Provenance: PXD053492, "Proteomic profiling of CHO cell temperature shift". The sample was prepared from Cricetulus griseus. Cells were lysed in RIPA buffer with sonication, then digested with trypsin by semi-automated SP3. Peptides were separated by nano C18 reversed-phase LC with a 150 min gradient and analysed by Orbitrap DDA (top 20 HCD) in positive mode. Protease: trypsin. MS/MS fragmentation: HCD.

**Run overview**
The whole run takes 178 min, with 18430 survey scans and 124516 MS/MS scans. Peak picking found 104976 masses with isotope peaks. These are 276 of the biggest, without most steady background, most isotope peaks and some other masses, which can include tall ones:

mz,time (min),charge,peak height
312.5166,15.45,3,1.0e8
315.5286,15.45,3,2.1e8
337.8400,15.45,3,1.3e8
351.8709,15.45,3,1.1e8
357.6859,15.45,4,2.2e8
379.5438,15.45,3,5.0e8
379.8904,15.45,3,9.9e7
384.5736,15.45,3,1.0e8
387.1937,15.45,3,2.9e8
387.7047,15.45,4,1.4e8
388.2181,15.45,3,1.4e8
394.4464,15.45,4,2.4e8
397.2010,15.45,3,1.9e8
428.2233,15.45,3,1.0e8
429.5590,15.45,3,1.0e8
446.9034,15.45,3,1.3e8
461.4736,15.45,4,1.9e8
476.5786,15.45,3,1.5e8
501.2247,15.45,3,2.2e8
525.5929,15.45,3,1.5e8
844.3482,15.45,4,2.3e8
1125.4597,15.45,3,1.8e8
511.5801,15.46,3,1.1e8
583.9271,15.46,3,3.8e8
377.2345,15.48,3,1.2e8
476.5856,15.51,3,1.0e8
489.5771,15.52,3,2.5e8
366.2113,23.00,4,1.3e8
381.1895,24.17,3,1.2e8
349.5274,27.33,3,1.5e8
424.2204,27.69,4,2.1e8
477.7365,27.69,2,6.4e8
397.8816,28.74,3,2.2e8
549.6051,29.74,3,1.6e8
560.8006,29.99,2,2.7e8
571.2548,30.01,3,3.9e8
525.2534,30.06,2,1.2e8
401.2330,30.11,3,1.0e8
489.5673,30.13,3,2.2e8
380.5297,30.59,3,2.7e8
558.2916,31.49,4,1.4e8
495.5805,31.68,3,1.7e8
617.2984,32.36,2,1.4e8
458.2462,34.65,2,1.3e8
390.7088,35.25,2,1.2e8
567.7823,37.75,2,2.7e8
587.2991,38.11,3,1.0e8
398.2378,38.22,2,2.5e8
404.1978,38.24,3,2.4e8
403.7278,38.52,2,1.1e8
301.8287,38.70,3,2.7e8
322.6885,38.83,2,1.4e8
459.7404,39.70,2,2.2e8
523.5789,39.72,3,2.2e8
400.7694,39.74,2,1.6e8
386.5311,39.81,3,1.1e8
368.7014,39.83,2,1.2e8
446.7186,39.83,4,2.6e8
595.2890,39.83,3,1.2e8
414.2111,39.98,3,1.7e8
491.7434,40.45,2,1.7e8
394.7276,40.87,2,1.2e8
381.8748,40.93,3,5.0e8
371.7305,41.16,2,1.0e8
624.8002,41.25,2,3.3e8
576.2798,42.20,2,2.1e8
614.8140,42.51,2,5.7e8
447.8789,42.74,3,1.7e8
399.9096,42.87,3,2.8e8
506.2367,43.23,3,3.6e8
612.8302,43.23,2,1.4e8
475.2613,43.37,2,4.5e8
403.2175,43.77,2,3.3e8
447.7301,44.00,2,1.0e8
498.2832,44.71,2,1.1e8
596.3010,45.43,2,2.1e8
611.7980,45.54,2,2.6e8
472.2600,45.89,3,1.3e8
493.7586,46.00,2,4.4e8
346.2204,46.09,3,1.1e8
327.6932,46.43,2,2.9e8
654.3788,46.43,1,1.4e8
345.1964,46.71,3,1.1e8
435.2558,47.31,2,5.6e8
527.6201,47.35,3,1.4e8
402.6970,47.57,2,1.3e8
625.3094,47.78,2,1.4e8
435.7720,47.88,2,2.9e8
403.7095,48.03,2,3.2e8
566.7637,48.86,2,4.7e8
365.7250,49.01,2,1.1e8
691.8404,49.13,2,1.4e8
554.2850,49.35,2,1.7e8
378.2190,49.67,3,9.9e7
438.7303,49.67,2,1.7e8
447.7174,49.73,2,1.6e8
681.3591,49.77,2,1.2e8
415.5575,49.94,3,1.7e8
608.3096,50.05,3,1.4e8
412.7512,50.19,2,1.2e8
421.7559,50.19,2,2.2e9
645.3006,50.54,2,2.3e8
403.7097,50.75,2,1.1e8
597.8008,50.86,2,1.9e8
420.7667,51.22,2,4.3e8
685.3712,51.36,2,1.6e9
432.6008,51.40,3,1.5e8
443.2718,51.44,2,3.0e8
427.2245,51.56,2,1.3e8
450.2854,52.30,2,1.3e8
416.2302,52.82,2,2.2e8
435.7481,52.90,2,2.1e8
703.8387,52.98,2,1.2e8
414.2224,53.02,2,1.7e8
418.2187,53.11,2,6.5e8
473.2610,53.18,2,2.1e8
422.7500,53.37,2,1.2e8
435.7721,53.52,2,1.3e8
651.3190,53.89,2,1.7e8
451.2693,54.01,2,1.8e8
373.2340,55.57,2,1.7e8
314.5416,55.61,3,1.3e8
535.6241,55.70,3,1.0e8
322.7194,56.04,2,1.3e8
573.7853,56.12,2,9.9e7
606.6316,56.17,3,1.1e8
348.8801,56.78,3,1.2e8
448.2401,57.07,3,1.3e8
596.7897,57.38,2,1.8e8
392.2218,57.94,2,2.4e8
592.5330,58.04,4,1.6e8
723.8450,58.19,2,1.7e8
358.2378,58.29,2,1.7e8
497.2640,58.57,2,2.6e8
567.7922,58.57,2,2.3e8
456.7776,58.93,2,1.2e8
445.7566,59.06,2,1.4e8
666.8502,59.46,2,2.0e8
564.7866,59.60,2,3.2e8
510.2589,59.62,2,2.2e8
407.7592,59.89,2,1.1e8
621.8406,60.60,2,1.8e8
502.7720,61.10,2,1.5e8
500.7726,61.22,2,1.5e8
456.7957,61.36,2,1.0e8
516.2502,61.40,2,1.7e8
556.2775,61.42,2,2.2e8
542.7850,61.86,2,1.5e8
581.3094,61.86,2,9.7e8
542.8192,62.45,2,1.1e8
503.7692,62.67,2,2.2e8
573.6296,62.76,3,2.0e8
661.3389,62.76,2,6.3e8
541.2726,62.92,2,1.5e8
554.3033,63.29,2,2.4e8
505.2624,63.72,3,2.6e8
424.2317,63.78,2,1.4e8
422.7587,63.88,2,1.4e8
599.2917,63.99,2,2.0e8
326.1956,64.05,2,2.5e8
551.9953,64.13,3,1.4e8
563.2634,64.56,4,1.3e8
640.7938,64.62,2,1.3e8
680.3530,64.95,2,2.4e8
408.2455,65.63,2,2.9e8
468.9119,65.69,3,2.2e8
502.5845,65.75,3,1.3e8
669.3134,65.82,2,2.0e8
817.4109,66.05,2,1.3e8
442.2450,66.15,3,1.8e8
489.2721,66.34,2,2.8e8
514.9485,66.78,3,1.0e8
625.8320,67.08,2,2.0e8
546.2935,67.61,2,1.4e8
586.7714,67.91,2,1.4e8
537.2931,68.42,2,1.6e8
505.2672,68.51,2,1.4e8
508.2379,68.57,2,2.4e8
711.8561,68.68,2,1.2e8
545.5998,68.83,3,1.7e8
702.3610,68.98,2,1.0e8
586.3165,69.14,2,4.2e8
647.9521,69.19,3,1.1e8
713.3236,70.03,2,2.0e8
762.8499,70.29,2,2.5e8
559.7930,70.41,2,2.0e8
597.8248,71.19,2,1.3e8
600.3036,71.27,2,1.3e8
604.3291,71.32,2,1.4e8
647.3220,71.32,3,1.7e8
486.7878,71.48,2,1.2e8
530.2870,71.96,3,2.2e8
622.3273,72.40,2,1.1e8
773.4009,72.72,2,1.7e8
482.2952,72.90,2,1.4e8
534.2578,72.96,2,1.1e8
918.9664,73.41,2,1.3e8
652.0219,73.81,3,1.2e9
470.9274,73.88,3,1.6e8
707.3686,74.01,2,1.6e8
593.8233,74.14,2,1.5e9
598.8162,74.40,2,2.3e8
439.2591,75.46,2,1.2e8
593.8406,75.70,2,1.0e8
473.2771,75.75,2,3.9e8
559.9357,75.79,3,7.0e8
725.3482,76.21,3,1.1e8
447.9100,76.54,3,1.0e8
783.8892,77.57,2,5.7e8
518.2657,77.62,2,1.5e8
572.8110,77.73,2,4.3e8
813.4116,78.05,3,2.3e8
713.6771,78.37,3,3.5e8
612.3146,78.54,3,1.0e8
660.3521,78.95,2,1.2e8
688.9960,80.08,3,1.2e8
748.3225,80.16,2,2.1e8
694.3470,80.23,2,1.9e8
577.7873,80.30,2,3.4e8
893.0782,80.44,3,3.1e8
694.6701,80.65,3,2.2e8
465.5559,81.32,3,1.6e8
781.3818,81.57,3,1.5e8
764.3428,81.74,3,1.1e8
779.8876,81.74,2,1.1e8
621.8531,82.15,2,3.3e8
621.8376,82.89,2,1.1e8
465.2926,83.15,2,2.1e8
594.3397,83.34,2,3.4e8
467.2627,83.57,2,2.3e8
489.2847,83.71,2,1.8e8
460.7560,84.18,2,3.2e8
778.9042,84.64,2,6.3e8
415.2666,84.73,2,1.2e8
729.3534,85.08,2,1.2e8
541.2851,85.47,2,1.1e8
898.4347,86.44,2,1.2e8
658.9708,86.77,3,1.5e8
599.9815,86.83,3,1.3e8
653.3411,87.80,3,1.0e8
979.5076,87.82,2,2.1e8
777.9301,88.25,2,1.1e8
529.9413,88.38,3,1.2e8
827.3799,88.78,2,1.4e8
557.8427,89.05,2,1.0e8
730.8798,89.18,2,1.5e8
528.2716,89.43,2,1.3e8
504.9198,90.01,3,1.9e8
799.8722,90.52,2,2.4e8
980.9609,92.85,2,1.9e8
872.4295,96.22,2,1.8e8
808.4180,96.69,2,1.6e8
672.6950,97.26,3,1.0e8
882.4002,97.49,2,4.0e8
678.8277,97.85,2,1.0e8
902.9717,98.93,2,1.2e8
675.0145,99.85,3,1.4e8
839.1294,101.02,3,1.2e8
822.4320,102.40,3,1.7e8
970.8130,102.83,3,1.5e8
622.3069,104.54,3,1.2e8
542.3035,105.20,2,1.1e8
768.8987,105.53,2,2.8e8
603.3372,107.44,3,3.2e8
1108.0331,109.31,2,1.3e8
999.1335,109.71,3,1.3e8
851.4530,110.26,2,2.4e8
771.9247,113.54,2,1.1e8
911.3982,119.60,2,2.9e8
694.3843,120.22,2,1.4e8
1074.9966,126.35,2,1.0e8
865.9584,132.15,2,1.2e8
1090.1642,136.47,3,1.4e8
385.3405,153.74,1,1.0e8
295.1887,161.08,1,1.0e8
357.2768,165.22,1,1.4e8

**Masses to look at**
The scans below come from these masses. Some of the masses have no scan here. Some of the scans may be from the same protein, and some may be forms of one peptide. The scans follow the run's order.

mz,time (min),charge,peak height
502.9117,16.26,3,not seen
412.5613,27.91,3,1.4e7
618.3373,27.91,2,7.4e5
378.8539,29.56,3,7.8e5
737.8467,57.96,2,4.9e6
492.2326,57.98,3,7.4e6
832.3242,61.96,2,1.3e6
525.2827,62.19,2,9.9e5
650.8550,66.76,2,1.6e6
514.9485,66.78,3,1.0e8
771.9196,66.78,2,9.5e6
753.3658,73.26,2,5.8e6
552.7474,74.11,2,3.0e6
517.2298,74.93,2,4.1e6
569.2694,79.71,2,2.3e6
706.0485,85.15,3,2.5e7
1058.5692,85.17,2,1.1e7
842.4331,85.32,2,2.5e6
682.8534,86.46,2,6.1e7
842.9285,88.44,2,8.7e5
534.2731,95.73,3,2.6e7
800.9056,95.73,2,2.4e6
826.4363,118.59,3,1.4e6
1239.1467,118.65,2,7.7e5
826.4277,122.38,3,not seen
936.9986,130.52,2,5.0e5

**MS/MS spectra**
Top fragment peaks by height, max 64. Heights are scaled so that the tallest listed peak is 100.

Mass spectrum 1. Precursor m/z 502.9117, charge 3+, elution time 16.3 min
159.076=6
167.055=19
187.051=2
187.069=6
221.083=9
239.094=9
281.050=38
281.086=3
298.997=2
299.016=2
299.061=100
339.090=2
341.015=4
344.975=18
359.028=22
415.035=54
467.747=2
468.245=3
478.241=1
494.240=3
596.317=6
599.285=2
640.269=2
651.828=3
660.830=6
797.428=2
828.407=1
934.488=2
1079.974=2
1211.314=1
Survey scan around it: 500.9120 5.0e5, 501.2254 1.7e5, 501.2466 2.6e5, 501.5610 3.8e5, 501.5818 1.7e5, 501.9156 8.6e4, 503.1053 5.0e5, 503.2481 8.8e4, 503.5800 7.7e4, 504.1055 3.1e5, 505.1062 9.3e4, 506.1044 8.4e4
Annotation: a2+ = 159.076; b2+ = 187.069; y8++ = 467.747; y11++ = 596.317; y12-H2O++ = 651.828; y7+ = 797.428; y8+ = 934.488
Shortlist:
1. GEESAVHHSQQGLK | 0.90

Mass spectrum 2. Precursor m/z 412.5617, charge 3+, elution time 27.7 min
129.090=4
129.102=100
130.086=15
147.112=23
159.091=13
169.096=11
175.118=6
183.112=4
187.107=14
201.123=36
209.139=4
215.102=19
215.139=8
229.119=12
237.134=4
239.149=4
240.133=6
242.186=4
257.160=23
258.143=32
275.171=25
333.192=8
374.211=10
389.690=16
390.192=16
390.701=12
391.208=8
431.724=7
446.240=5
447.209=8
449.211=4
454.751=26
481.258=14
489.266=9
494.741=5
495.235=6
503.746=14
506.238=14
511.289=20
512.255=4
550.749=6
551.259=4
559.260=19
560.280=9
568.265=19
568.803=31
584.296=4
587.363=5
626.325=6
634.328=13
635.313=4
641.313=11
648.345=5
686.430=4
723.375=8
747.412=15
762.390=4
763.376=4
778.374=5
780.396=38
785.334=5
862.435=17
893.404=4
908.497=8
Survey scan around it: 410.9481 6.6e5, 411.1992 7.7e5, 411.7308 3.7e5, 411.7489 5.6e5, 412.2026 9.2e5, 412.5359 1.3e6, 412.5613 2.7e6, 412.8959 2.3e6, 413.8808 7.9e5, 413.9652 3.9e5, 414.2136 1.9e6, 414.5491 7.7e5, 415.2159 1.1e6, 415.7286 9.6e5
Annotation: y1-H2O+ = 129.102; y1-NH3+ = 130.086; y1+ = 147.112; a2+ = 187.107; internal-HV-CO = 209.139; b2+ = 215.102; internal-HV = 237.134; internal-LK = 242.186; b5++ = 257.160; y2-NH3+ = 258.143; y2+ = 275.171; b7++ = 374.211; y3+ = 390.192; y7++ = 390.701; internal-GPHV = 391.208; y8-NH3++ = 446.240; internal-PHVD = 449.211; y8++ = 454.751; b9++ = 481.258; y4+ = 489.266; y9++ = 511.289; y10++ = 568.803; y5+ = 626.325; y6+ = 723.375; b7+ = 747.412; y7-H2O+ = 762.390; y7-NH3+ = 763.376; y7+ = 780.396; y8+ = 908.497
Shortlist:
1. VDLKGPHVDQK | 0.99
Probably co-isolated: VELDHGHNWK, charge 3, m/z 412.20; its peaks: b2+ = 229.119; y2+ = 333.192; y4+ = 584.296; y5+ = 641.313; y6+ = 778.374; y7+ = 893.404

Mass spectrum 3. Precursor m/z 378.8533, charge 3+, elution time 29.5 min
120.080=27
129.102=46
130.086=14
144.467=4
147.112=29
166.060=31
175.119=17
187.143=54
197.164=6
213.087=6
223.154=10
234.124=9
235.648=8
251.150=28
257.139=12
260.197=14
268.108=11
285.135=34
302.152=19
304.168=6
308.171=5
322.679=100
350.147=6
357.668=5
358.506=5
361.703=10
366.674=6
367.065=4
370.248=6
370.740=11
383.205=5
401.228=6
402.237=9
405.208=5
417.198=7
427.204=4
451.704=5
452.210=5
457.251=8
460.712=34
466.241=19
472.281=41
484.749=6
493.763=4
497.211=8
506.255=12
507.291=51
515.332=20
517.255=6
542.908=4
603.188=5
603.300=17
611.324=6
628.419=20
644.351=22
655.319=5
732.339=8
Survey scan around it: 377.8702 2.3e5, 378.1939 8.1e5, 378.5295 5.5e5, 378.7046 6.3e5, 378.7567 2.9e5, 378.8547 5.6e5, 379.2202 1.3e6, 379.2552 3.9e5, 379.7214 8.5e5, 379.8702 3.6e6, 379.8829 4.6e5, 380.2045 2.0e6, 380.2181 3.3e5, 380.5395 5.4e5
Annotation: imm F = 120.080; y1+ = 175.119; a2+ = 187.143; y5++ = 302.152; y6-H2O++ = 357.668; y6++ = 366.674; y7++ = 417.198; y8-H2O++ = 451.704; y8-H2O++ M+1 = 452.210; y8++ = 460.712; y4+ = 466.241; y9++ = 517.255; y5+ = 603.300; y6+ = 732.339
Shortlist:
1. TLSTEHGFSR | 0.99

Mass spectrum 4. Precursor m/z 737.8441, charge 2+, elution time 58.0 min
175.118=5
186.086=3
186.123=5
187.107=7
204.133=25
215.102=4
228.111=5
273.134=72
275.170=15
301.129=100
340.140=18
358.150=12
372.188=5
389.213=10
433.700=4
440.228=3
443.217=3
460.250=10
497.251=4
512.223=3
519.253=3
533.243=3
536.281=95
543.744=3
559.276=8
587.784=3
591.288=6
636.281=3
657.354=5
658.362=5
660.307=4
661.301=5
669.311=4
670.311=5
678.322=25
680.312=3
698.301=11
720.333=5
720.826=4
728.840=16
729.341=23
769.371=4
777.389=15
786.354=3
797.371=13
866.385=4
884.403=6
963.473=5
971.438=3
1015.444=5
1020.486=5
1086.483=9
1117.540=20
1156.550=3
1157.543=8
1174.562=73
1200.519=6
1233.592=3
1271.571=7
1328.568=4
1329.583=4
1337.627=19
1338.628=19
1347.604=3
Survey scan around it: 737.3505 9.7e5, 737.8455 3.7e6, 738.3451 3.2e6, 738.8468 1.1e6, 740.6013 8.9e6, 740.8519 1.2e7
Annotation: internal-AN = 186.086; y2-H2O+ = 186.123; y2-NH3+ = 187.107; y2+ = 204.133; a2+ = 273.134; y3+ = 275.170; b2+ = 301.129; b3-H2O+ = 340.140; b3+ = 358.150; y4-NH3+ = 372.188; y4+ = 389.213; b8-H2O++ = 433.700; internal-PGWV = 440.228; y5+ = 460.250; b5+ = 512.223; b10++ = 543.744; y11++ = 559.276; y12++ = 587.784; y6+ = 591.288; b12++ = 636.281; y7-H2O+ = 660.307; y7-NH3+ = 661.301; y13++ = 669.311; a6+ = 670.311; y7+ = 678.322; b6+ = 698.301; p-H2O++ = 728.840; p-NH3++ = 729.341; a7+ = 769.371; y8+ = 777.389; b7+ = 797.371; b8-H2O+ = 866.385; b8+ = 884.403; y9+ = 963.473; b9+ = 1015.444; y10+ = 1020.486; b10+ = 1086.483; y11+ = 1117.540; y12-H2O+ = 1156.550; y12-NH3+ = 1157.543; y12+ = 1174.562; b11+ = 1200.519; b12+ = 1271.571; b13+ = 1328.568; b13+ M+1 = 1329.583; y13+ = 1337.627; y13+ M+1 = 1338.628
Shortlist:
1. HYGPGWVSMANAGK | 0.99

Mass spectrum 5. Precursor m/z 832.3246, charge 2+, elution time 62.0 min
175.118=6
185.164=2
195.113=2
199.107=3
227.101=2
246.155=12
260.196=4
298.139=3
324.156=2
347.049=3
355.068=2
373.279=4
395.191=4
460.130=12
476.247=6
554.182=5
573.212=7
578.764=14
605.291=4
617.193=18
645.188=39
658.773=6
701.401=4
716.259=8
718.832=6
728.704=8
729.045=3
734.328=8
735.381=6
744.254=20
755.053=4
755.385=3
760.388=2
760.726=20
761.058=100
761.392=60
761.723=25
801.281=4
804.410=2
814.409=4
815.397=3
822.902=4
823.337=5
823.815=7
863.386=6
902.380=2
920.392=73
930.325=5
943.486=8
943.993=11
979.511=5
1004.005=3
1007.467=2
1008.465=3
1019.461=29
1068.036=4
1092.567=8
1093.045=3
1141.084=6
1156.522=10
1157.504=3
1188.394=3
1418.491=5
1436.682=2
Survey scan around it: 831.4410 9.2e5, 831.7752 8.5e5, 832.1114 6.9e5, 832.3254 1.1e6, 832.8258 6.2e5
Annotation: y1+ = 175.118; y2+ = 246.155; y4+ = 476.247; y10++ = 578.764; y5+ = 605.291; a5+ = 617.193; b5+ = 645.188; y11++ = 658.773; a6+ = 716.259; y6+ = 734.328; b6+ = 744.254; b7+ = 801.281; p-NH3++ = 823.815; y7+ = 863.386; y8-H2O+ = 902.380; y8+ = 920.392; b8+ = 930.325; y9+ = 1019.461; y10+ = 1156.522; b10+ = 1188.394; b12+ = 1418.491
Shortlist:
1. C[Pyro-carbamidomethyl]GFC[Carbamidomethyl]HVGEEETEAR | 0.70

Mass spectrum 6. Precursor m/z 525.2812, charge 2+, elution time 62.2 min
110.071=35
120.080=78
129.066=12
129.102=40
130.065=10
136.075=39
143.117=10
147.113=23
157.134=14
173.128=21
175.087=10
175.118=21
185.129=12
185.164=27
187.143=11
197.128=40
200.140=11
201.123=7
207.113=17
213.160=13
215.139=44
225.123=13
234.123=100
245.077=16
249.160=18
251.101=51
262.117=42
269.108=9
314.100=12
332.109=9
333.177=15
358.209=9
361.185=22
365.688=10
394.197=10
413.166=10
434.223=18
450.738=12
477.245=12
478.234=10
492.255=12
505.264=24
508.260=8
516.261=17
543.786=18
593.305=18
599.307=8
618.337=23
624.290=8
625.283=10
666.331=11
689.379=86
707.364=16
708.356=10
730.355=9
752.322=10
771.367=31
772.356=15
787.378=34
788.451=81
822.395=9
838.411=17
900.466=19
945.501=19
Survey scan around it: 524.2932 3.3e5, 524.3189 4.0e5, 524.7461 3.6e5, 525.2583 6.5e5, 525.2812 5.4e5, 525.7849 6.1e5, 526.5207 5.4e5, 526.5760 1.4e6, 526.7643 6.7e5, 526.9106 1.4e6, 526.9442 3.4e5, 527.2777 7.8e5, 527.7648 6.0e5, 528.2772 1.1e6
Annotation: imm F = 120.080; y1-H2O+ = 129.102; y1+ = 147.113; a2+ = 234.123; b2+ = 262.117; y3+ = 333.177; b3+ = 361.185; y4+ = 434.223; y5+ = 505.264; b6-NH3+ = 599.307; y6+ = 618.337; y7+ = 689.379; y8+ = 788.451
Shortlist:
1. NFVALATGEK | 0.99

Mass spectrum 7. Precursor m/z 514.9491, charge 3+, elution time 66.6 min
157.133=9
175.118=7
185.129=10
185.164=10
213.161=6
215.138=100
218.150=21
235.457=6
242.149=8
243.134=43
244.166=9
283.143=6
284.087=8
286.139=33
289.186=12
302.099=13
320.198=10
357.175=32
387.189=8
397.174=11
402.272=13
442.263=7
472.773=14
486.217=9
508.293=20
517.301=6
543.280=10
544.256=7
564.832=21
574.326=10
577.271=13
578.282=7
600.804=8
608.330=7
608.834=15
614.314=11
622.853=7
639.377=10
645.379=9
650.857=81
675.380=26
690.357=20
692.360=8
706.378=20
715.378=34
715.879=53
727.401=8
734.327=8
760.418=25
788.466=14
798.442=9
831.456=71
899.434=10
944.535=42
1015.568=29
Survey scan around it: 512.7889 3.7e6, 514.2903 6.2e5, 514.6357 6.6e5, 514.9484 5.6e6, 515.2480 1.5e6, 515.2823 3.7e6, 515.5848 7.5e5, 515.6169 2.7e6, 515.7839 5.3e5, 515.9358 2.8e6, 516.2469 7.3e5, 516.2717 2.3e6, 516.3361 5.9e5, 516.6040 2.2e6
Annotation: internal-LA-CO = 157.133; internal-LA = 185.129; a2+ = 215.138; y2+ = 218.150; b2+ = 243.134; internal-EGD-H2O = 284.087; internal-GDL = 286.139; y3+ = 289.186; internal-EGD = 302.099; internal-GDLA = 357.175; b4-H2O+ = 397.174; y4+ = 402.272; y9++ = 472.773; y10++ = 508.293; y5+ = 517.301; y11++ = 564.832; y13++ = 650.857; b14-NH3++ = 690.357; y14-H2O++ = 706.378; y14++ = 715.378; y14++ M+1 = 715.879; y7+ = 760.418; y8+ = 831.456; y9+ = 944.535; y10+ = 1015.568
Shortlist:
1. LEGDLALADKDLAAK | 0.99
Probably co-isolated: AGILTTLNAR, charge 2, m/z 515.30; its peaks: y1+ = 175.118; b3+ = 242.149; y5+ = 574.326; y6+ = 675.380; y7+ = 788.466

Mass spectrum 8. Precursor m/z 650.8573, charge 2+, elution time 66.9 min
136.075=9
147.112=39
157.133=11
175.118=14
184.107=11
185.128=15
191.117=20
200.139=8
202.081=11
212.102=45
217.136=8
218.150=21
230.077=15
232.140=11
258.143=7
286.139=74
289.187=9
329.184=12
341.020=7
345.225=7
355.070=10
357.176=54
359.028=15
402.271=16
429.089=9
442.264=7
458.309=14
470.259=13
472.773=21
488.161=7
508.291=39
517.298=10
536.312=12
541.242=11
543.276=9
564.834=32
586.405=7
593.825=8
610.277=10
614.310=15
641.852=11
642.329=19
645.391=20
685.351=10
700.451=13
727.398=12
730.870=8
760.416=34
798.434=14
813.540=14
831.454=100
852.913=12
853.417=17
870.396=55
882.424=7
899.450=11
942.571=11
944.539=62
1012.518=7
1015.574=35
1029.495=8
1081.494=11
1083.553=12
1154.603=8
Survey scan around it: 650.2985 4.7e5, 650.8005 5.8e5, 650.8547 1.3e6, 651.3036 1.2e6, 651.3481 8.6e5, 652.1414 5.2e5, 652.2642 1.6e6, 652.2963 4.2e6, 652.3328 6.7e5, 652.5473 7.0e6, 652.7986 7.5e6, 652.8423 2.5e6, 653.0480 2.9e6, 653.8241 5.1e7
Compared with scan 7, this peptide measures about 242.13 Da lighter. The two peak together, so the shorter may have broken off the longer in the ion source. Recurring here: scan 7's y5+, y7+, y8+, y9+, y9++, y10+, y10++ and y11++.
Annotation: y1+ = 147.112; internal-LA-CO = 157.133; internal-LA = 185.128; y2-H2O+ = 200.139; y2+ = 218.150; a3+ = 258.143; b3+ = 286.139; y3+ = 289.187; b4+ = 357.176; y4+ = 402.271; a5+ = 442.264; b5+ = 470.259; y9++ = 472.773; y10++ = 508.291; y5+ = 517.298; y11++ = 564.834; p-H2O++ = 641.852; y6+ = 645.391; y7+ = 760.416; y8+ = 831.454; b9-NH3+ = 882.424; b9+ = 899.450; y9+ = 944.539; y10+ = 1015.574; b12+ = 1154.603
Shortlist:
1. GDLALADKDLAAK | 0.99

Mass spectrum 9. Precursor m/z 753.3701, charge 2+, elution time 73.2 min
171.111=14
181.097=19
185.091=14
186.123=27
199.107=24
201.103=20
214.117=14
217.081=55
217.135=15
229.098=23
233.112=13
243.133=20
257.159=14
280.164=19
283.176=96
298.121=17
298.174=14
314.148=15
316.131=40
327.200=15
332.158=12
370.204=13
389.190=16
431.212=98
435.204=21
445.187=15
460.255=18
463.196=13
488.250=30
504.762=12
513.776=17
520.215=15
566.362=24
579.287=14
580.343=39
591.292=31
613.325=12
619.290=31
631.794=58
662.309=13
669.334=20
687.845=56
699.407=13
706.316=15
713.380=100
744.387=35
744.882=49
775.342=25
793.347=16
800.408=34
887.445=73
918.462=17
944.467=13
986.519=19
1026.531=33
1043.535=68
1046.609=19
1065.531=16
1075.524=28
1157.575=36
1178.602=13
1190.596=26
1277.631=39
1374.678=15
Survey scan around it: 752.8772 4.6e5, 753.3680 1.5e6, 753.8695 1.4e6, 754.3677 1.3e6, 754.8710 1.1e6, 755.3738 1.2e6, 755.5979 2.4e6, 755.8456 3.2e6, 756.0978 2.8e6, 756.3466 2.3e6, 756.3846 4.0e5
Annotation: internal-PT-CO = 171.111; internal-PT-H2O = 181.097; internal-PS = 185.091; internal-GK = 186.123; internal-PT = 199.107; a2+ = 201.103; b2+ = 229.098; y2+ = 233.112; internal-PTV-H2O = 280.164; internal-PGK = 283.176; b3-H2O+ = 298.121; internal-PTV = 298.174; internal-PSF-H2O = 314.148; b3+ = 316.131; internal-KPT = 327.200; internal-PSF = 332.158; internal-SPGK = 370.204; y4+ = 431.212; a4+ = 435.204; b4-H2O+ = 445.187; b4+ = 463.196; internal-PSFGV = 488.250; b5+ = 520.215; internal-PGKPTV = 580.343; a6+ = 591.292; b6+ = 619.290; y14++ = 687.845; b7+ = 706.316; y7+ = 713.380; b8-H2O+ = 775.342; b8+ = 793.347; y8+ = 800.408; y9+ = 887.445; y10+ = 986.519; y11+ = 1043.535; b11+ = 1075.524; y12+ = 1190.596; y13+ = 1277.631; y14+ = 1374.678
Shortlist:
1. MPSFGVSSPGKPTVD | 0.99

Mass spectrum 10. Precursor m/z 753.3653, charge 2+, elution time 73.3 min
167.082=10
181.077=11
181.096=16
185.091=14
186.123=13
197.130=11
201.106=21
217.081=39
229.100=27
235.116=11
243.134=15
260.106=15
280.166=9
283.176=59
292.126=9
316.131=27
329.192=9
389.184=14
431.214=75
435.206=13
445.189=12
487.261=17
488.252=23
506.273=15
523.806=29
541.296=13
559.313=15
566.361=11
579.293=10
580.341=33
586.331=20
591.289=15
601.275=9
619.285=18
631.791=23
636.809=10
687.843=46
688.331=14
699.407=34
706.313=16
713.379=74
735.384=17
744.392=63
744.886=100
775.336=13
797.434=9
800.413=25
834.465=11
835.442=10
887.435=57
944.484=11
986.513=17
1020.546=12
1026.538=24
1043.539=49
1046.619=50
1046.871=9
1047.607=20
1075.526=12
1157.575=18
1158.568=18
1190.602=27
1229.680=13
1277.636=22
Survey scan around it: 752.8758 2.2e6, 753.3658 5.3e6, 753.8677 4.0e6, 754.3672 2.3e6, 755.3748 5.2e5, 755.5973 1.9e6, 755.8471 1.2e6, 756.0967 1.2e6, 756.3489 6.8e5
Same precursor as scan 9 and at about the same time. Shared peaks include scan 9's y7+, y8+, y9+, y10+, y11+, y12+, y13+ and y14++.
Annotation: a2+ = 201.106; b2+ = 229.100; internal-PGK = 283.176; internal-SFG = 292.126; b3+ = 316.131; internal-PSFG = 389.184; y4+ = 431.214; b4-H2O+ = 445.189; internal-PSFGV = 488.252; y5-H2O+ = 541.296; y5+ = 559.313; internal-PGKPTV = 580.341; b6-H2O+ = 601.275; b6+ = 619.285; y14++ = 687.843; b7+ = 706.313; y7+ = 713.379; b8-H2O+ = 775.336; y8+ = 800.413; y9+ = 887.435; y10+ = 986.513; y11+ = 1043.539; b11+ = 1075.526; y12+ = 1190.602; y13+ = 1277.636
Shortlist:
1. MPSFGVSSPGKPTVD | 0.99

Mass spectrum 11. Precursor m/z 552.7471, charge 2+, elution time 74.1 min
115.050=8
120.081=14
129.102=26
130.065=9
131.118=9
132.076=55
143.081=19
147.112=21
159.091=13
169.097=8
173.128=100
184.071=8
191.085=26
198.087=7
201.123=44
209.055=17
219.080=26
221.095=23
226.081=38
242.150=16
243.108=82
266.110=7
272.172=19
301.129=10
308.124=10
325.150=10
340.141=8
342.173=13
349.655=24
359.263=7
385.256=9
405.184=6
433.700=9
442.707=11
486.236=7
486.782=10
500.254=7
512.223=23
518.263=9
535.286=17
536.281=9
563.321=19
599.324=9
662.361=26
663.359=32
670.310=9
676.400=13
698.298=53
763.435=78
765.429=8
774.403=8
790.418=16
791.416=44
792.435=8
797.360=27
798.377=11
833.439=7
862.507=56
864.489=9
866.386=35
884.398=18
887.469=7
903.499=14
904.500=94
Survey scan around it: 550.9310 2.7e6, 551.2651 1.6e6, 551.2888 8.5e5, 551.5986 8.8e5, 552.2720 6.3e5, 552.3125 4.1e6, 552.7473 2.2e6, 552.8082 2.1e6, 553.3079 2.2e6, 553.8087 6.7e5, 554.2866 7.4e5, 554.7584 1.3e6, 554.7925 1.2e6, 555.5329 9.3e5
Against scan 4, this peptide measures about 370.19 Da lighter. The peaks in common include scan 4's b2+, b5+, b6+, b7+ and b8+. Moved by the same mass: that scan's y6+ to 221.095 (y2+ here), y7+ to 308.124 (y3+ here).
Annotation: imm W = 159.091; y2+ = 221.095; b2+ = 301.129; y3+ = 308.124; b3-H2O+ = 340.141; b6++ = 349.655; b8-H2O++ = 433.700; b8++ = 442.707; b5+ = 512.223; a6+ = 670.310; b6+ = 698.298; b7+ = 797.360; b8-H2O+ = 866.386; b8+ = 884.398
Shortlist:
1. HYGPGWVSMA | 0.98

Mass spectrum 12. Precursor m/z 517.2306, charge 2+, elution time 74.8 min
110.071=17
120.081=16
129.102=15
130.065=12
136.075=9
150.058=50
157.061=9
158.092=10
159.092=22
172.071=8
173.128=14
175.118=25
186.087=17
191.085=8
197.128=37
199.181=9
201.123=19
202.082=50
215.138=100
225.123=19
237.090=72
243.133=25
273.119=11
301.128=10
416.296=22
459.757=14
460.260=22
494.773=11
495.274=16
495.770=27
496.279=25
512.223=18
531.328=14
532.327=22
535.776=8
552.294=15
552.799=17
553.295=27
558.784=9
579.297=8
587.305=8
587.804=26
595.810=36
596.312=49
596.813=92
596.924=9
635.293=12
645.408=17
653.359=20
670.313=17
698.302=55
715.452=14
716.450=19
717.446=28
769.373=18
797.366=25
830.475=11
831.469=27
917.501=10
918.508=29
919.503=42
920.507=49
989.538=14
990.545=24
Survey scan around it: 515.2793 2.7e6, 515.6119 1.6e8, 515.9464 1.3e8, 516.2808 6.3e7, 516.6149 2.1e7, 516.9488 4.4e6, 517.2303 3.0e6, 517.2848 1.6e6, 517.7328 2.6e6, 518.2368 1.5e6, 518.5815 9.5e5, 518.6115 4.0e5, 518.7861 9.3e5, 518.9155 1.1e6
Compared with scan 11, the neutral mass is about 71.03 Da lighter. The peaks in common include scan 11's b2+, b5+, b6+ and b7+. Moved by the same mass: that scan's y2+ to 150.058 (y1+ here), y3+ to 237.090 (y2+ here).
Annotation: imm H = 110.071; imm Y = 136.075; y1+ = 150.058; imm W = 159.092; y2+ = 237.090; b2+ = 301.128; b5+ = 512.223; b6+ = 698.302; a7+ = 769.373; b7+ = 797.366
Shortlist:
1. HYGPGWVSM | 0.99

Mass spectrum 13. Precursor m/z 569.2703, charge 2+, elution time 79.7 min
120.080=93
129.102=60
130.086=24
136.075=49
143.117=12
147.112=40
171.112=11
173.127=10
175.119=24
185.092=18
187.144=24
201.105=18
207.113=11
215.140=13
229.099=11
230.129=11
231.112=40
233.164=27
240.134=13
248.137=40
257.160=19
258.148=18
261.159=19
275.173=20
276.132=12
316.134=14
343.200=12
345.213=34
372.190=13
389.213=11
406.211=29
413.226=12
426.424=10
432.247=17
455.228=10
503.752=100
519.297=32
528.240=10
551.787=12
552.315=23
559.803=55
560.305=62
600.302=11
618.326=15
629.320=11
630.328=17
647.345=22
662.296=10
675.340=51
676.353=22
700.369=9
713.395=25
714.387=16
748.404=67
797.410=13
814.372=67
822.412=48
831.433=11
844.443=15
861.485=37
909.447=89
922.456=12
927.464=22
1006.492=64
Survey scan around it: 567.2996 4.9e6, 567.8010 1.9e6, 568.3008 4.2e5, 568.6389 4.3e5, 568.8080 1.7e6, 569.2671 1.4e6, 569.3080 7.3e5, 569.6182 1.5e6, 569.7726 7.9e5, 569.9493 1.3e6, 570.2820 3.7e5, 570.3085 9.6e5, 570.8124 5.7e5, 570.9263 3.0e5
Annotation: imm F = 120.080; y1-H2O+ = 129.102; y1-NH3+ = 130.086; y1+ = 147.112; a2+ = 201.105; b2+ = 229.099; b3+ = 316.134; y3+ = 345.213; y4+ = 432.247; y8++ = 455.228; y9++ = 503.752; y5+ = 618.326; internal-PSFGWS = 662.296; y6+ = 675.340; y7+ = 822.412; y8+ = 909.447; y9+ = 1006.492
Shortlist:
1. MPSFGWSPTK | 0.99
Probably co-isolated: QFLTQLMQK, charge 2, m/z 568.81; its peaks: y2+ = 275.173; b2+ = 276.132; y3+ = 406.211; y4+ = 519.297; y6+ = 748.404; y7+ = 861.485

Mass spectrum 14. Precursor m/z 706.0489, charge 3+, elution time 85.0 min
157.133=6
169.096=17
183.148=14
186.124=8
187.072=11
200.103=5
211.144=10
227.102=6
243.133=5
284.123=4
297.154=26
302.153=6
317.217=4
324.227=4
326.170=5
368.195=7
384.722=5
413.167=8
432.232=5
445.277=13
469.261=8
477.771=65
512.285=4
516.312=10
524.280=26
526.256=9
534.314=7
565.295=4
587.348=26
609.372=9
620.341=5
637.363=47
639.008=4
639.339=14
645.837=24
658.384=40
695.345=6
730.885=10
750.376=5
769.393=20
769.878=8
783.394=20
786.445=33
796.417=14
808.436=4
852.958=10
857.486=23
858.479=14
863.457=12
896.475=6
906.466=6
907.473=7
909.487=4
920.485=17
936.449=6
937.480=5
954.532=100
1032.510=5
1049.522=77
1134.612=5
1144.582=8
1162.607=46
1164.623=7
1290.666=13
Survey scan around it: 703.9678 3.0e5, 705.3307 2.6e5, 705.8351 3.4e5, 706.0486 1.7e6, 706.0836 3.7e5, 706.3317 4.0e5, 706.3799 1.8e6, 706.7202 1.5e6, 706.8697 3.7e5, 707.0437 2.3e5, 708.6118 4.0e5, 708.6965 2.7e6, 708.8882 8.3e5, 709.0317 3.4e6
Annotation: internal-PA = 169.096; a2+ = 183.148; internal-EG = 187.072; internal-AQ = 200.103; b2+ = 211.144; internal-PE = 227.102; internal-EL = 243.133; internal-PEG = 284.123; internal-PAQ = 297.154; y3+ = 317.217; internal-PEGE = 413.167; y5+ = 445.277; y11-NH3++ = 469.261; y11++ = 477.771; y6+ = 516.312; b5+ = 524.280; y12++ = 534.314; y7+ = 587.348; a6+ = 609.372; b6-NH3+ = 620.341; b6+ = 637.363; y8+ = 658.384; y9+ = 786.445; y10+ = 857.486; b8+ = 863.457; b9+ = 920.485; y11+ = 954.532; b10-NH3+ = 1032.510; b10+ = 1049.522; a11+ = 1134.612; b11-H2O+ = 1144.582; b11+ = 1162.607
Shortlist:
1. LPQGQLPEGELPAQAAAGAGIK | 0.98

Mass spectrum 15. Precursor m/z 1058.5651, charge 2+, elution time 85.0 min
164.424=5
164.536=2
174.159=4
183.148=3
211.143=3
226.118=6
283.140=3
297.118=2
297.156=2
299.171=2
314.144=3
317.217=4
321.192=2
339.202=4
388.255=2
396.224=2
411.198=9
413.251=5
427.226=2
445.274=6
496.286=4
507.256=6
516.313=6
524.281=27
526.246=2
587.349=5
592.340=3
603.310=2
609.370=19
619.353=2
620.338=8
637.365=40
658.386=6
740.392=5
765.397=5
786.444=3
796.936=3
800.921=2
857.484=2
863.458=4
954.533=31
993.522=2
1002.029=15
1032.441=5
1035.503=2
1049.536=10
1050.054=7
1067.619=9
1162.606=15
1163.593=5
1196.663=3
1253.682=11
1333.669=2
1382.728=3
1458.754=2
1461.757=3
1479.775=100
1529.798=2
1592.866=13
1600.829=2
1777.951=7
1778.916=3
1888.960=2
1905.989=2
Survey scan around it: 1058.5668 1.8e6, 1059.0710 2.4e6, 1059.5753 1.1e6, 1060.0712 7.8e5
The same neutral mass as scan 14, in a different charge state and at about the same time. Shared peaks include scan 14's y3+, y5+, y6+, y7+, y8+, y9+, y10+ and y11+.
Annotation: a2+ = 183.148; b2+ = 211.143; internal-PQ = 226.118; internal-PQG = 283.140; internal-PAQ = 297.156; internal-GQL = 299.171; internal-QGQ = 314.144; y3+ = 317.217; b3-H2O+ = 321.192; b3+ = 339.202; y4+ = 388.255; b4+ = 396.224; internal-PQGQ = 411.198; internal-QGQL = 427.226; y5+ = 445.274; a5+ = 496.286; b5-NH3+ = 507.256; y6+ = 516.313; b5+ = 524.281; internal-PEGEL = 526.246; y7+ = 587.349; a6+ = 609.370; b6-H2O+ = 619.353; b6-NH3+ = 620.338; b6+ = 637.365; y8+ = 658.386; y16++ = 740.392; y9+ = 786.444; y17++ = 796.936; y10+ = 857.484; b8+ = 863.458; y11+ = 954.533; y21-NH3++ = 993.522; y21++ = 1002.029; p-NH3++ = 1050.054; y12+ = 1067.619; b11+ = 1162.606; y13+ = 1196.663; y14+ = 1253.682; y15+ = 1382.728; b14+ = 1458.754; y16-H2O+ = 1461.757; y16+ = 1479.775; b15+ = 1529.798; y17+ = 1592.866; b16+ = 1600.829; y19+ = 1777.951; y20-NH3+ = 1888.960; y20+ = 1905.989
Shortlist:
1. LPQGQLPEGELPAQAAAGAGIK | 0.99

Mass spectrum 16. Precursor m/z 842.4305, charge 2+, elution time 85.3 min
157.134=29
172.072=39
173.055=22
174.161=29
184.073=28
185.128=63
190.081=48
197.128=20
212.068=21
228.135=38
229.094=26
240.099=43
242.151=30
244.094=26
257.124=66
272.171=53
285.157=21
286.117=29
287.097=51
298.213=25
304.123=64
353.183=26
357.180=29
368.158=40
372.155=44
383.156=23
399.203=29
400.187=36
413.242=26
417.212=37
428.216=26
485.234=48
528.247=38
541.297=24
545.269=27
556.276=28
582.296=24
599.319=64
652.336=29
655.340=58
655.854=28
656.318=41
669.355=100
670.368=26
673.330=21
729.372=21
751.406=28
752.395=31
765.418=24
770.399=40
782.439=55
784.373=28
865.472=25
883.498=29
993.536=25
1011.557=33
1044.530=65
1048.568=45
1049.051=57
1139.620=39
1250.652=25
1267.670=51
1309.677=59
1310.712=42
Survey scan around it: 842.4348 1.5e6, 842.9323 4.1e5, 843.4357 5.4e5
Annotation: a2+ = 157.134; y2-H2O+ = 172.072; y2-NH3+ = 173.055; b2+ = 185.128; y2+ = 190.081; internal-LN = 228.135; internal-QL = 242.151; internal-DQ = 244.094; internal-QQ = 257.124; internal-LNG = 285.157; y3-H2O+ = 286.117; y3-NH3+ = 287.097; b3+ = 298.213; y3+ = 304.123; internal-IDQ = 357.180; internal-DQQ = 372.155; y4-H2O+ = 399.203; y4-NH3+ = 400.187; b4+ = 413.242; y4+ = 417.212; internal-AIDQ = 428.216; internal-IDQQ = 485.234; y5-NH3+ = 528.247; b5+ = 541.297; y5+ = 545.269; b6-NH3+ = 652.336; b6+ = 669.355; y6+ = 673.330; b7-NH3+ = 765.418; b7+ = 782.439; y7-NH3+ = 784.373; b8-H2O+ = 865.472; b8+ = 883.498; b9-H2O+ = 993.536; b9+ = 1011.557; b10+ = 1139.620; b11-NH3+ = 1250.652; b11+ = 1267.670
Shortlist:
1. LAIDQQLTQQQLNGN | 0.99

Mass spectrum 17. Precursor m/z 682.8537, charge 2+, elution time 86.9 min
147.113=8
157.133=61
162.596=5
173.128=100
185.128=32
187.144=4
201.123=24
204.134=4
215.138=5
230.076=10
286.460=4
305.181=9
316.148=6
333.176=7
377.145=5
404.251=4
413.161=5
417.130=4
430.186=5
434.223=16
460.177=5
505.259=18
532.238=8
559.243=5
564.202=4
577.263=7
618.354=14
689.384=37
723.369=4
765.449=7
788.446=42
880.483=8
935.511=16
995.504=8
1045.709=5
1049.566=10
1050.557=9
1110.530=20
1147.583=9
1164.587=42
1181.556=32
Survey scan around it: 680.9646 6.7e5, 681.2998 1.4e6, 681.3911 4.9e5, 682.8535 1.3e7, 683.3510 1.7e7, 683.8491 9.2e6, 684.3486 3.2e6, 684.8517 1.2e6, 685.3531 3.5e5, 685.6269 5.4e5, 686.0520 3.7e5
Relative to scan 6, this peptide measures about 315.14 Da heavier. The peaks in common include scan 6's y1+, y3+, y4+, y5+, y7+ and y8+. Moved by the same mass: scan 6's b2+ to 577.263 (b5+ here).
Annotation: y1+ = 147.113; internal-AL-CO = 157.133; a2+ = 173.128; internal-AL = 185.128; b2+ = 201.123; internal-DN = 230.076; b3+ = 316.148; y3+ = 333.176; internal-DNF = 377.145; b4-NH3+ = 413.161; b4+ = 430.186; y4+ = 434.223; y5+ = 505.259; b5-H2O+ = 559.243; b5+ = 577.263; y6+ = 618.354; y7+ = 689.384; y8+ = 788.446; y9+ = 935.511; y10+ = 1049.566; y11-NH3+ = 1147.583; y11+ = 1164.587
Shortlist:
1. TVDNFVALATGEK | 0.99

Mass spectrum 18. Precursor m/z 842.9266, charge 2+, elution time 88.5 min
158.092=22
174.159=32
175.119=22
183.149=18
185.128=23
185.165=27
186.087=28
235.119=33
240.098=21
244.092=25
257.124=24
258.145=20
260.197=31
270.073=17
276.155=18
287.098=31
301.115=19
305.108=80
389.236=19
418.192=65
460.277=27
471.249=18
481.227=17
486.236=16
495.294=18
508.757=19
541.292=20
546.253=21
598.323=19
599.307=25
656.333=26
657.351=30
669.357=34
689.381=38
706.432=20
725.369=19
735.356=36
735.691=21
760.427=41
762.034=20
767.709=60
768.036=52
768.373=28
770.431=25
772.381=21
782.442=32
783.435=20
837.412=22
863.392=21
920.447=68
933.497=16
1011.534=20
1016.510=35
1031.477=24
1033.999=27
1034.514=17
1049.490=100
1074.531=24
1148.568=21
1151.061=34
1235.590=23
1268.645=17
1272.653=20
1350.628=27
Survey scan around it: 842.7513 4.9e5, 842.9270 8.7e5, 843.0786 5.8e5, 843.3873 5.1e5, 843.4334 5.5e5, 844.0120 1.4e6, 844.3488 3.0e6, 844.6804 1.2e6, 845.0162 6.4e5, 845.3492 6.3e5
Compared with scan 16, the neutral mass is about 0.99 Da heavier. Recurring here: that scan's b2+, b5+, b6+, b7+ and b9+. Shifted by that mass: that scan's y3+ to 305.108, y5+ to 546.253.
Annotation: b2+ = 185.128; y3-H2O+ = 287.098; y3+ = 305.108; y4+ = 418.192; b5+ = 541.292; y5+ = 546.253; b6+ = 669.357; b7+ = 782.442; b9+ = 1011.534; y9+ = 1016.510
Shortlist:
1. LAIDQQLTQQQLN[Deamidated]GN | 0.80
2. LAIDQQLTQQQLNGN[Deamidated] | 0.15
The fragments leave the site open.

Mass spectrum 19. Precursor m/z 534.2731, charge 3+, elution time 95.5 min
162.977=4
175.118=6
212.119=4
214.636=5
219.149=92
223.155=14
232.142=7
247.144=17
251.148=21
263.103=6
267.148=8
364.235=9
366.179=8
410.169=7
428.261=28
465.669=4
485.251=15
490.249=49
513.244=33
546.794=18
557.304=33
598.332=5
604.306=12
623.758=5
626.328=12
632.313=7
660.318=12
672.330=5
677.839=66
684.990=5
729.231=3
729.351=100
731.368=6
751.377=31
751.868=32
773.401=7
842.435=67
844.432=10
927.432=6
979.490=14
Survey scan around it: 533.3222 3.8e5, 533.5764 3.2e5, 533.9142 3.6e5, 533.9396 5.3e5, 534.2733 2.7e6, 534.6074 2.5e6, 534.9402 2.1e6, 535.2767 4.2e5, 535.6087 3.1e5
Annotation: y1+ = 175.118; y4++ = 214.636; a2+ = 219.149; internal-LH-CO = 223.155; y2+ = 232.142; b2+ = 247.144; internal-LH = 251.148; internal-FD = 263.103; internal-LHI = 364.235; internal-DLH = 366.179; internal-FFD = 410.169; y4+ = 428.261; y9++ = 490.249; internal-FDLH = 513.244; y10++ = 546.794; y5+ = 557.304; y11++ = 604.306; y6+ = 672.330; y12++ = 677.839; y7+ = 729.351; y13++ = 751.377; y8+ = 842.435; y9+ = 979.490
Shortlist:
1. VFFDLHIGDEPVGR | 0.99

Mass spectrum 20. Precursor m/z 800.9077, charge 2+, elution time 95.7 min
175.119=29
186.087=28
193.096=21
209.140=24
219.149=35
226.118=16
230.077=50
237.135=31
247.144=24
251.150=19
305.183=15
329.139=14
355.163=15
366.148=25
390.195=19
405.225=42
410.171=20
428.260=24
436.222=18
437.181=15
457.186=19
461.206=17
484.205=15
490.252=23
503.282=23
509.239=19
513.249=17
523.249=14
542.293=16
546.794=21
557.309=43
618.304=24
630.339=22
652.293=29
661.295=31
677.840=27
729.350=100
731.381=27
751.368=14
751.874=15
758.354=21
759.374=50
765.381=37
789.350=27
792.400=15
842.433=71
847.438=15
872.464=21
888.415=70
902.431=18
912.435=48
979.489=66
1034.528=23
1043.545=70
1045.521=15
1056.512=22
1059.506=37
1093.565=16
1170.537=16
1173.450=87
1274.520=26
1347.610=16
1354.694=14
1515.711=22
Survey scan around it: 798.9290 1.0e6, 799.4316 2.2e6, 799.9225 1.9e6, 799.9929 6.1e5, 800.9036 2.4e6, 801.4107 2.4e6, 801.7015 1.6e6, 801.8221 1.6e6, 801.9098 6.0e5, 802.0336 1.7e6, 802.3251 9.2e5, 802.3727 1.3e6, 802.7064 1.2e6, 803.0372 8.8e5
The same neutral mass as scan 19, at another charge and at about the same time. The peaks in common include scan 19's y5+, y7+, y8+, y9+, y9++, y10++, y12++ and y13++.
Annotation: y1+ = 175.119; a2+ = 219.149; b2+ = 247.144; internal-FFD = 410.171; y4+ = 428.260; y9++ = 490.252; b4+ = 509.239; internal-FDLH = 513.249; y10++ = 546.794; y5+ = 557.309; y12++ = 677.840; y7+ = 729.350; y13++ = 751.368; y13++ M+1 = 751.874; b6+ = 759.374; p-NH3++ = 792.400; y8+ = 842.433; b7+ = 872.464; y9+ = 979.489; y12+ = 1354.694
Shortlist:
1. VFFDLHIGDEPVGR | 0.99

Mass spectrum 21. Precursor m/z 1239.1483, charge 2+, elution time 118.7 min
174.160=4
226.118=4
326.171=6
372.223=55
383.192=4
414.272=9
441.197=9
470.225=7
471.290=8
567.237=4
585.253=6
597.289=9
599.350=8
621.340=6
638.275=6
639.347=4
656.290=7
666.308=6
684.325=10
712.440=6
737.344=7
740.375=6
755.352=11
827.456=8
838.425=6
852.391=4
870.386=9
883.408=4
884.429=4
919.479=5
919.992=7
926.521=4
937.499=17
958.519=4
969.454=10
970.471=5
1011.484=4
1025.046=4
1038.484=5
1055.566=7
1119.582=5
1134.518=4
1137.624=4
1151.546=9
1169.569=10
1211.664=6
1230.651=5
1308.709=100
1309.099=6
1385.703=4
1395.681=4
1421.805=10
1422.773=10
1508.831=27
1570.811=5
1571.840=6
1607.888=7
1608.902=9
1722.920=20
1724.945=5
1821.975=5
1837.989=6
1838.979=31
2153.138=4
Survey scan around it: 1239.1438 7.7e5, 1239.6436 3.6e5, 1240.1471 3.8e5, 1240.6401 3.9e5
Annotation: internal-PGA = 226.118; internal-PEV = 326.171; y4+ = 372.223; internal-GPEV = 383.192; internal-PEVD = 441.197; y5+ = 471.290; internal-PGVEVD = 597.289; y6+ = 599.350; b7-H2O+ = 638.275; b7+ = 656.290; y7+ = 712.440; b8-H2O+ = 737.344; b8+ = 755.352; y8+ = 827.456; b9+ = 870.386; y9+ = 926.521; b10+ = 969.454; b11-H2O+ = 1038.484; y10+ = 1055.566; y11-NH3+ = 1137.624; b12-H2O+ = 1151.546; b12+ = 1169.569; y12+ = 1211.664; p-NH3++ = 1230.651; y13+ = 1308.709; y14+ = 1421.805; y15+ = 1508.831; y16+ = 1607.888; y16+ M+1 = 1608.902; y17+ = 1722.920; y18+ = 1821.975
Shortlist:
1. GEVSGPEVDVSLPGVEVDIQVPGAK | 0.90

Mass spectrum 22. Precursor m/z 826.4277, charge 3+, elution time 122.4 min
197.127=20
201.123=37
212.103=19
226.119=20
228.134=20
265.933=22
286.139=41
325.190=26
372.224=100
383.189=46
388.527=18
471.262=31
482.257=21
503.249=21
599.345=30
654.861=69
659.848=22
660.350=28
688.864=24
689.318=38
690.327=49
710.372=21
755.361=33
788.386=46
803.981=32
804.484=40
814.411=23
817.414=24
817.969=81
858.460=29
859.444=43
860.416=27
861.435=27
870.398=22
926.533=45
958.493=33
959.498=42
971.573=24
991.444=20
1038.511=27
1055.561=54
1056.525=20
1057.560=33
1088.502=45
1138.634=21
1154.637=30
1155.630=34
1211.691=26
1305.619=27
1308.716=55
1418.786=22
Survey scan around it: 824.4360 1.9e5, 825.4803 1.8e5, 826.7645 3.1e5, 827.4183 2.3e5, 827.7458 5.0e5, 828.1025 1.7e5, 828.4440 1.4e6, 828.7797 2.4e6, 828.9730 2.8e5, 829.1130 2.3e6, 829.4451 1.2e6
The same neutral mass as scan 21, at another charge, but 4 min later. The peaks in common include that scan's b8+, b9+, y4+, y6+, y9+, y10+ and y13+.
Annotation: y2-NH3+ = 201.123; internal-PGA = 226.119; b3+ = 286.139; y4+ = 372.224; internal-PGVEV = 482.257; y6+ = 599.345; y13++ = 654.861; b8+ = 755.361; b9+ = 870.398; y9+ = 926.533; y10+ = 1055.561; y11+ = 1154.637; b14-H2O+ = 1305.619; y13+ = 1308.716
Shortlist:
1. GEVSGPEVDVSLPGVEVDIQVPGAK | 0.90

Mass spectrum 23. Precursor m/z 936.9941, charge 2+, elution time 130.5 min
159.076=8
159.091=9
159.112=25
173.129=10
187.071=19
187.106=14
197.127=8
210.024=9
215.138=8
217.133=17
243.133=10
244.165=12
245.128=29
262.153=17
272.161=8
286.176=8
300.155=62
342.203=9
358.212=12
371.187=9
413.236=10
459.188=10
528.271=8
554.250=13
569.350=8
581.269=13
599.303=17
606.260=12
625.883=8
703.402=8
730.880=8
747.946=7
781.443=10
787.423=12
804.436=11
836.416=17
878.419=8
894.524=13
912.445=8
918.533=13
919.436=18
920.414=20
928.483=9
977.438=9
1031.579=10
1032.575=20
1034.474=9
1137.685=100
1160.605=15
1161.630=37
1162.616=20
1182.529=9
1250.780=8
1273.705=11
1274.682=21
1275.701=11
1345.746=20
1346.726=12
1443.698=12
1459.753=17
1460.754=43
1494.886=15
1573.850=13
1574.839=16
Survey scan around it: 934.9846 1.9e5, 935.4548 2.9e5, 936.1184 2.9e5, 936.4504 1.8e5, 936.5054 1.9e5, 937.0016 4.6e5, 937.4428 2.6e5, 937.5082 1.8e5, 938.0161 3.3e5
Annotation: a2+ = 159.076; b2+ = 187.071; a3+ = 272.161; internal-LTA = 286.176; b3+ = 300.155; internal-ILD = 342.203; b4+ = 413.236; b5+ = 528.271; b6+ = 599.303; y6+ = 703.402; y7-NH3+ = 787.423; y7+ = 804.436; y9+ = 1031.579; y9+ M+1 = 1032.575; y10+ = 1160.605; y11+ = 1273.705; y13+ = 1459.753; y13+ M+1 = 1460.754
Shortlist:
1. DAILDALENLTADELKK at M+1 | 0.90

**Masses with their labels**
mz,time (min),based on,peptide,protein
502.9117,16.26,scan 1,GEESAVHHSQQGLK,Ahnak2
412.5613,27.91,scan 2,VDLKGPHVDQK,Ahnak2
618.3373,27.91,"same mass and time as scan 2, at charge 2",VDLKGPHVDQK,Ahnak2
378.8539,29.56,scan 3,TLSTEHGFSR,Ahnak2
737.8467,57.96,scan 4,HYGPGWVSMANAGK,Ppib
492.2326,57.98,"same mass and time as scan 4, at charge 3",HYGPGWVSMANAGK,Ppib
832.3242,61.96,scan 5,C[Pyro-carbamidomethyl]GFC[Carbamidomethyl]HVGEEETEAR (uncertain),"Phf6, if the peptide is right"
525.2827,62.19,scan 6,NFVALATGEK,Ppib
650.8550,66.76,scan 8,GDLALADKDLAAK,Ahnak2
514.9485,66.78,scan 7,LEGDLALADKDLAAK,Ahnak2
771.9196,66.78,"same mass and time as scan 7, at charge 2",LEGDLALADKDLAAK,Ahnak2
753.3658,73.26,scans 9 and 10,MPSFGVSSPGKPTVD,Ahnak2
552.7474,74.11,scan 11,HYGPGWVSMA,Ppib
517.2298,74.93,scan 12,HYGPGWVSM,Ppib
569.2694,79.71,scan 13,MPSFGWSPTK,Ahnak2
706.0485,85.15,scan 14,LPQGQLPEGELPAQAAAGAGIK,Ahnak2
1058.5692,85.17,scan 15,LPQGQLPEGELPAQAAAGAGIK,Ahnak2
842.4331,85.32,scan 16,LAIDQQLTQQQLNGN,Phf6
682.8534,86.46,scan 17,TVDNFVALATGEK,Ppib
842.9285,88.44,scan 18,LAIDQQLTQQQLN[Deamidated]GN (site uncertain),Phf6
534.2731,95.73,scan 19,VFFDLHIGDEPVGR,Ppib
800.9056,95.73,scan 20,VFFDLHIGDEPVGR,Ppib
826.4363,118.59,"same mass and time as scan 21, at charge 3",GEVSGPEVDVSLPGVEVDIQVPGAK,Ahnak2
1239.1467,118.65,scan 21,GEVSGPEVDVSLPGVEVDIQVPGAK,Ahnak2
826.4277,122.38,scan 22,GEVSGPEVDVSLPGVEVDIQVPGAK,Ahnak2
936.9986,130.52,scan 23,DAILDALENLTADELKK at M+1,Apoptosis-associated speck-like protein containing a CARD (A0A061IB78)

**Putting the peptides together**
- Scans 1, 2, 3, 7, 8, 9, 10, 13, 14, 15, 21 and 22: 9 peptides of Protein AHNAK2 isoform X2 (Ahnak2, A0A9J7FZR3). These scans cover residues 199-212, 463-472, 548-557, 776-790, 801-815, 863-884, 900-910 and 921-945 of its 6223 residues.
- Scans 4, 6, 11, 12, 17, 19 and 20: 6 peptides of Peptidyl-prolyl cis-trans isomerase (Ppib, G3H533). These scans cover residues 46-59, 72-84 and 132-145 of its 216 residues.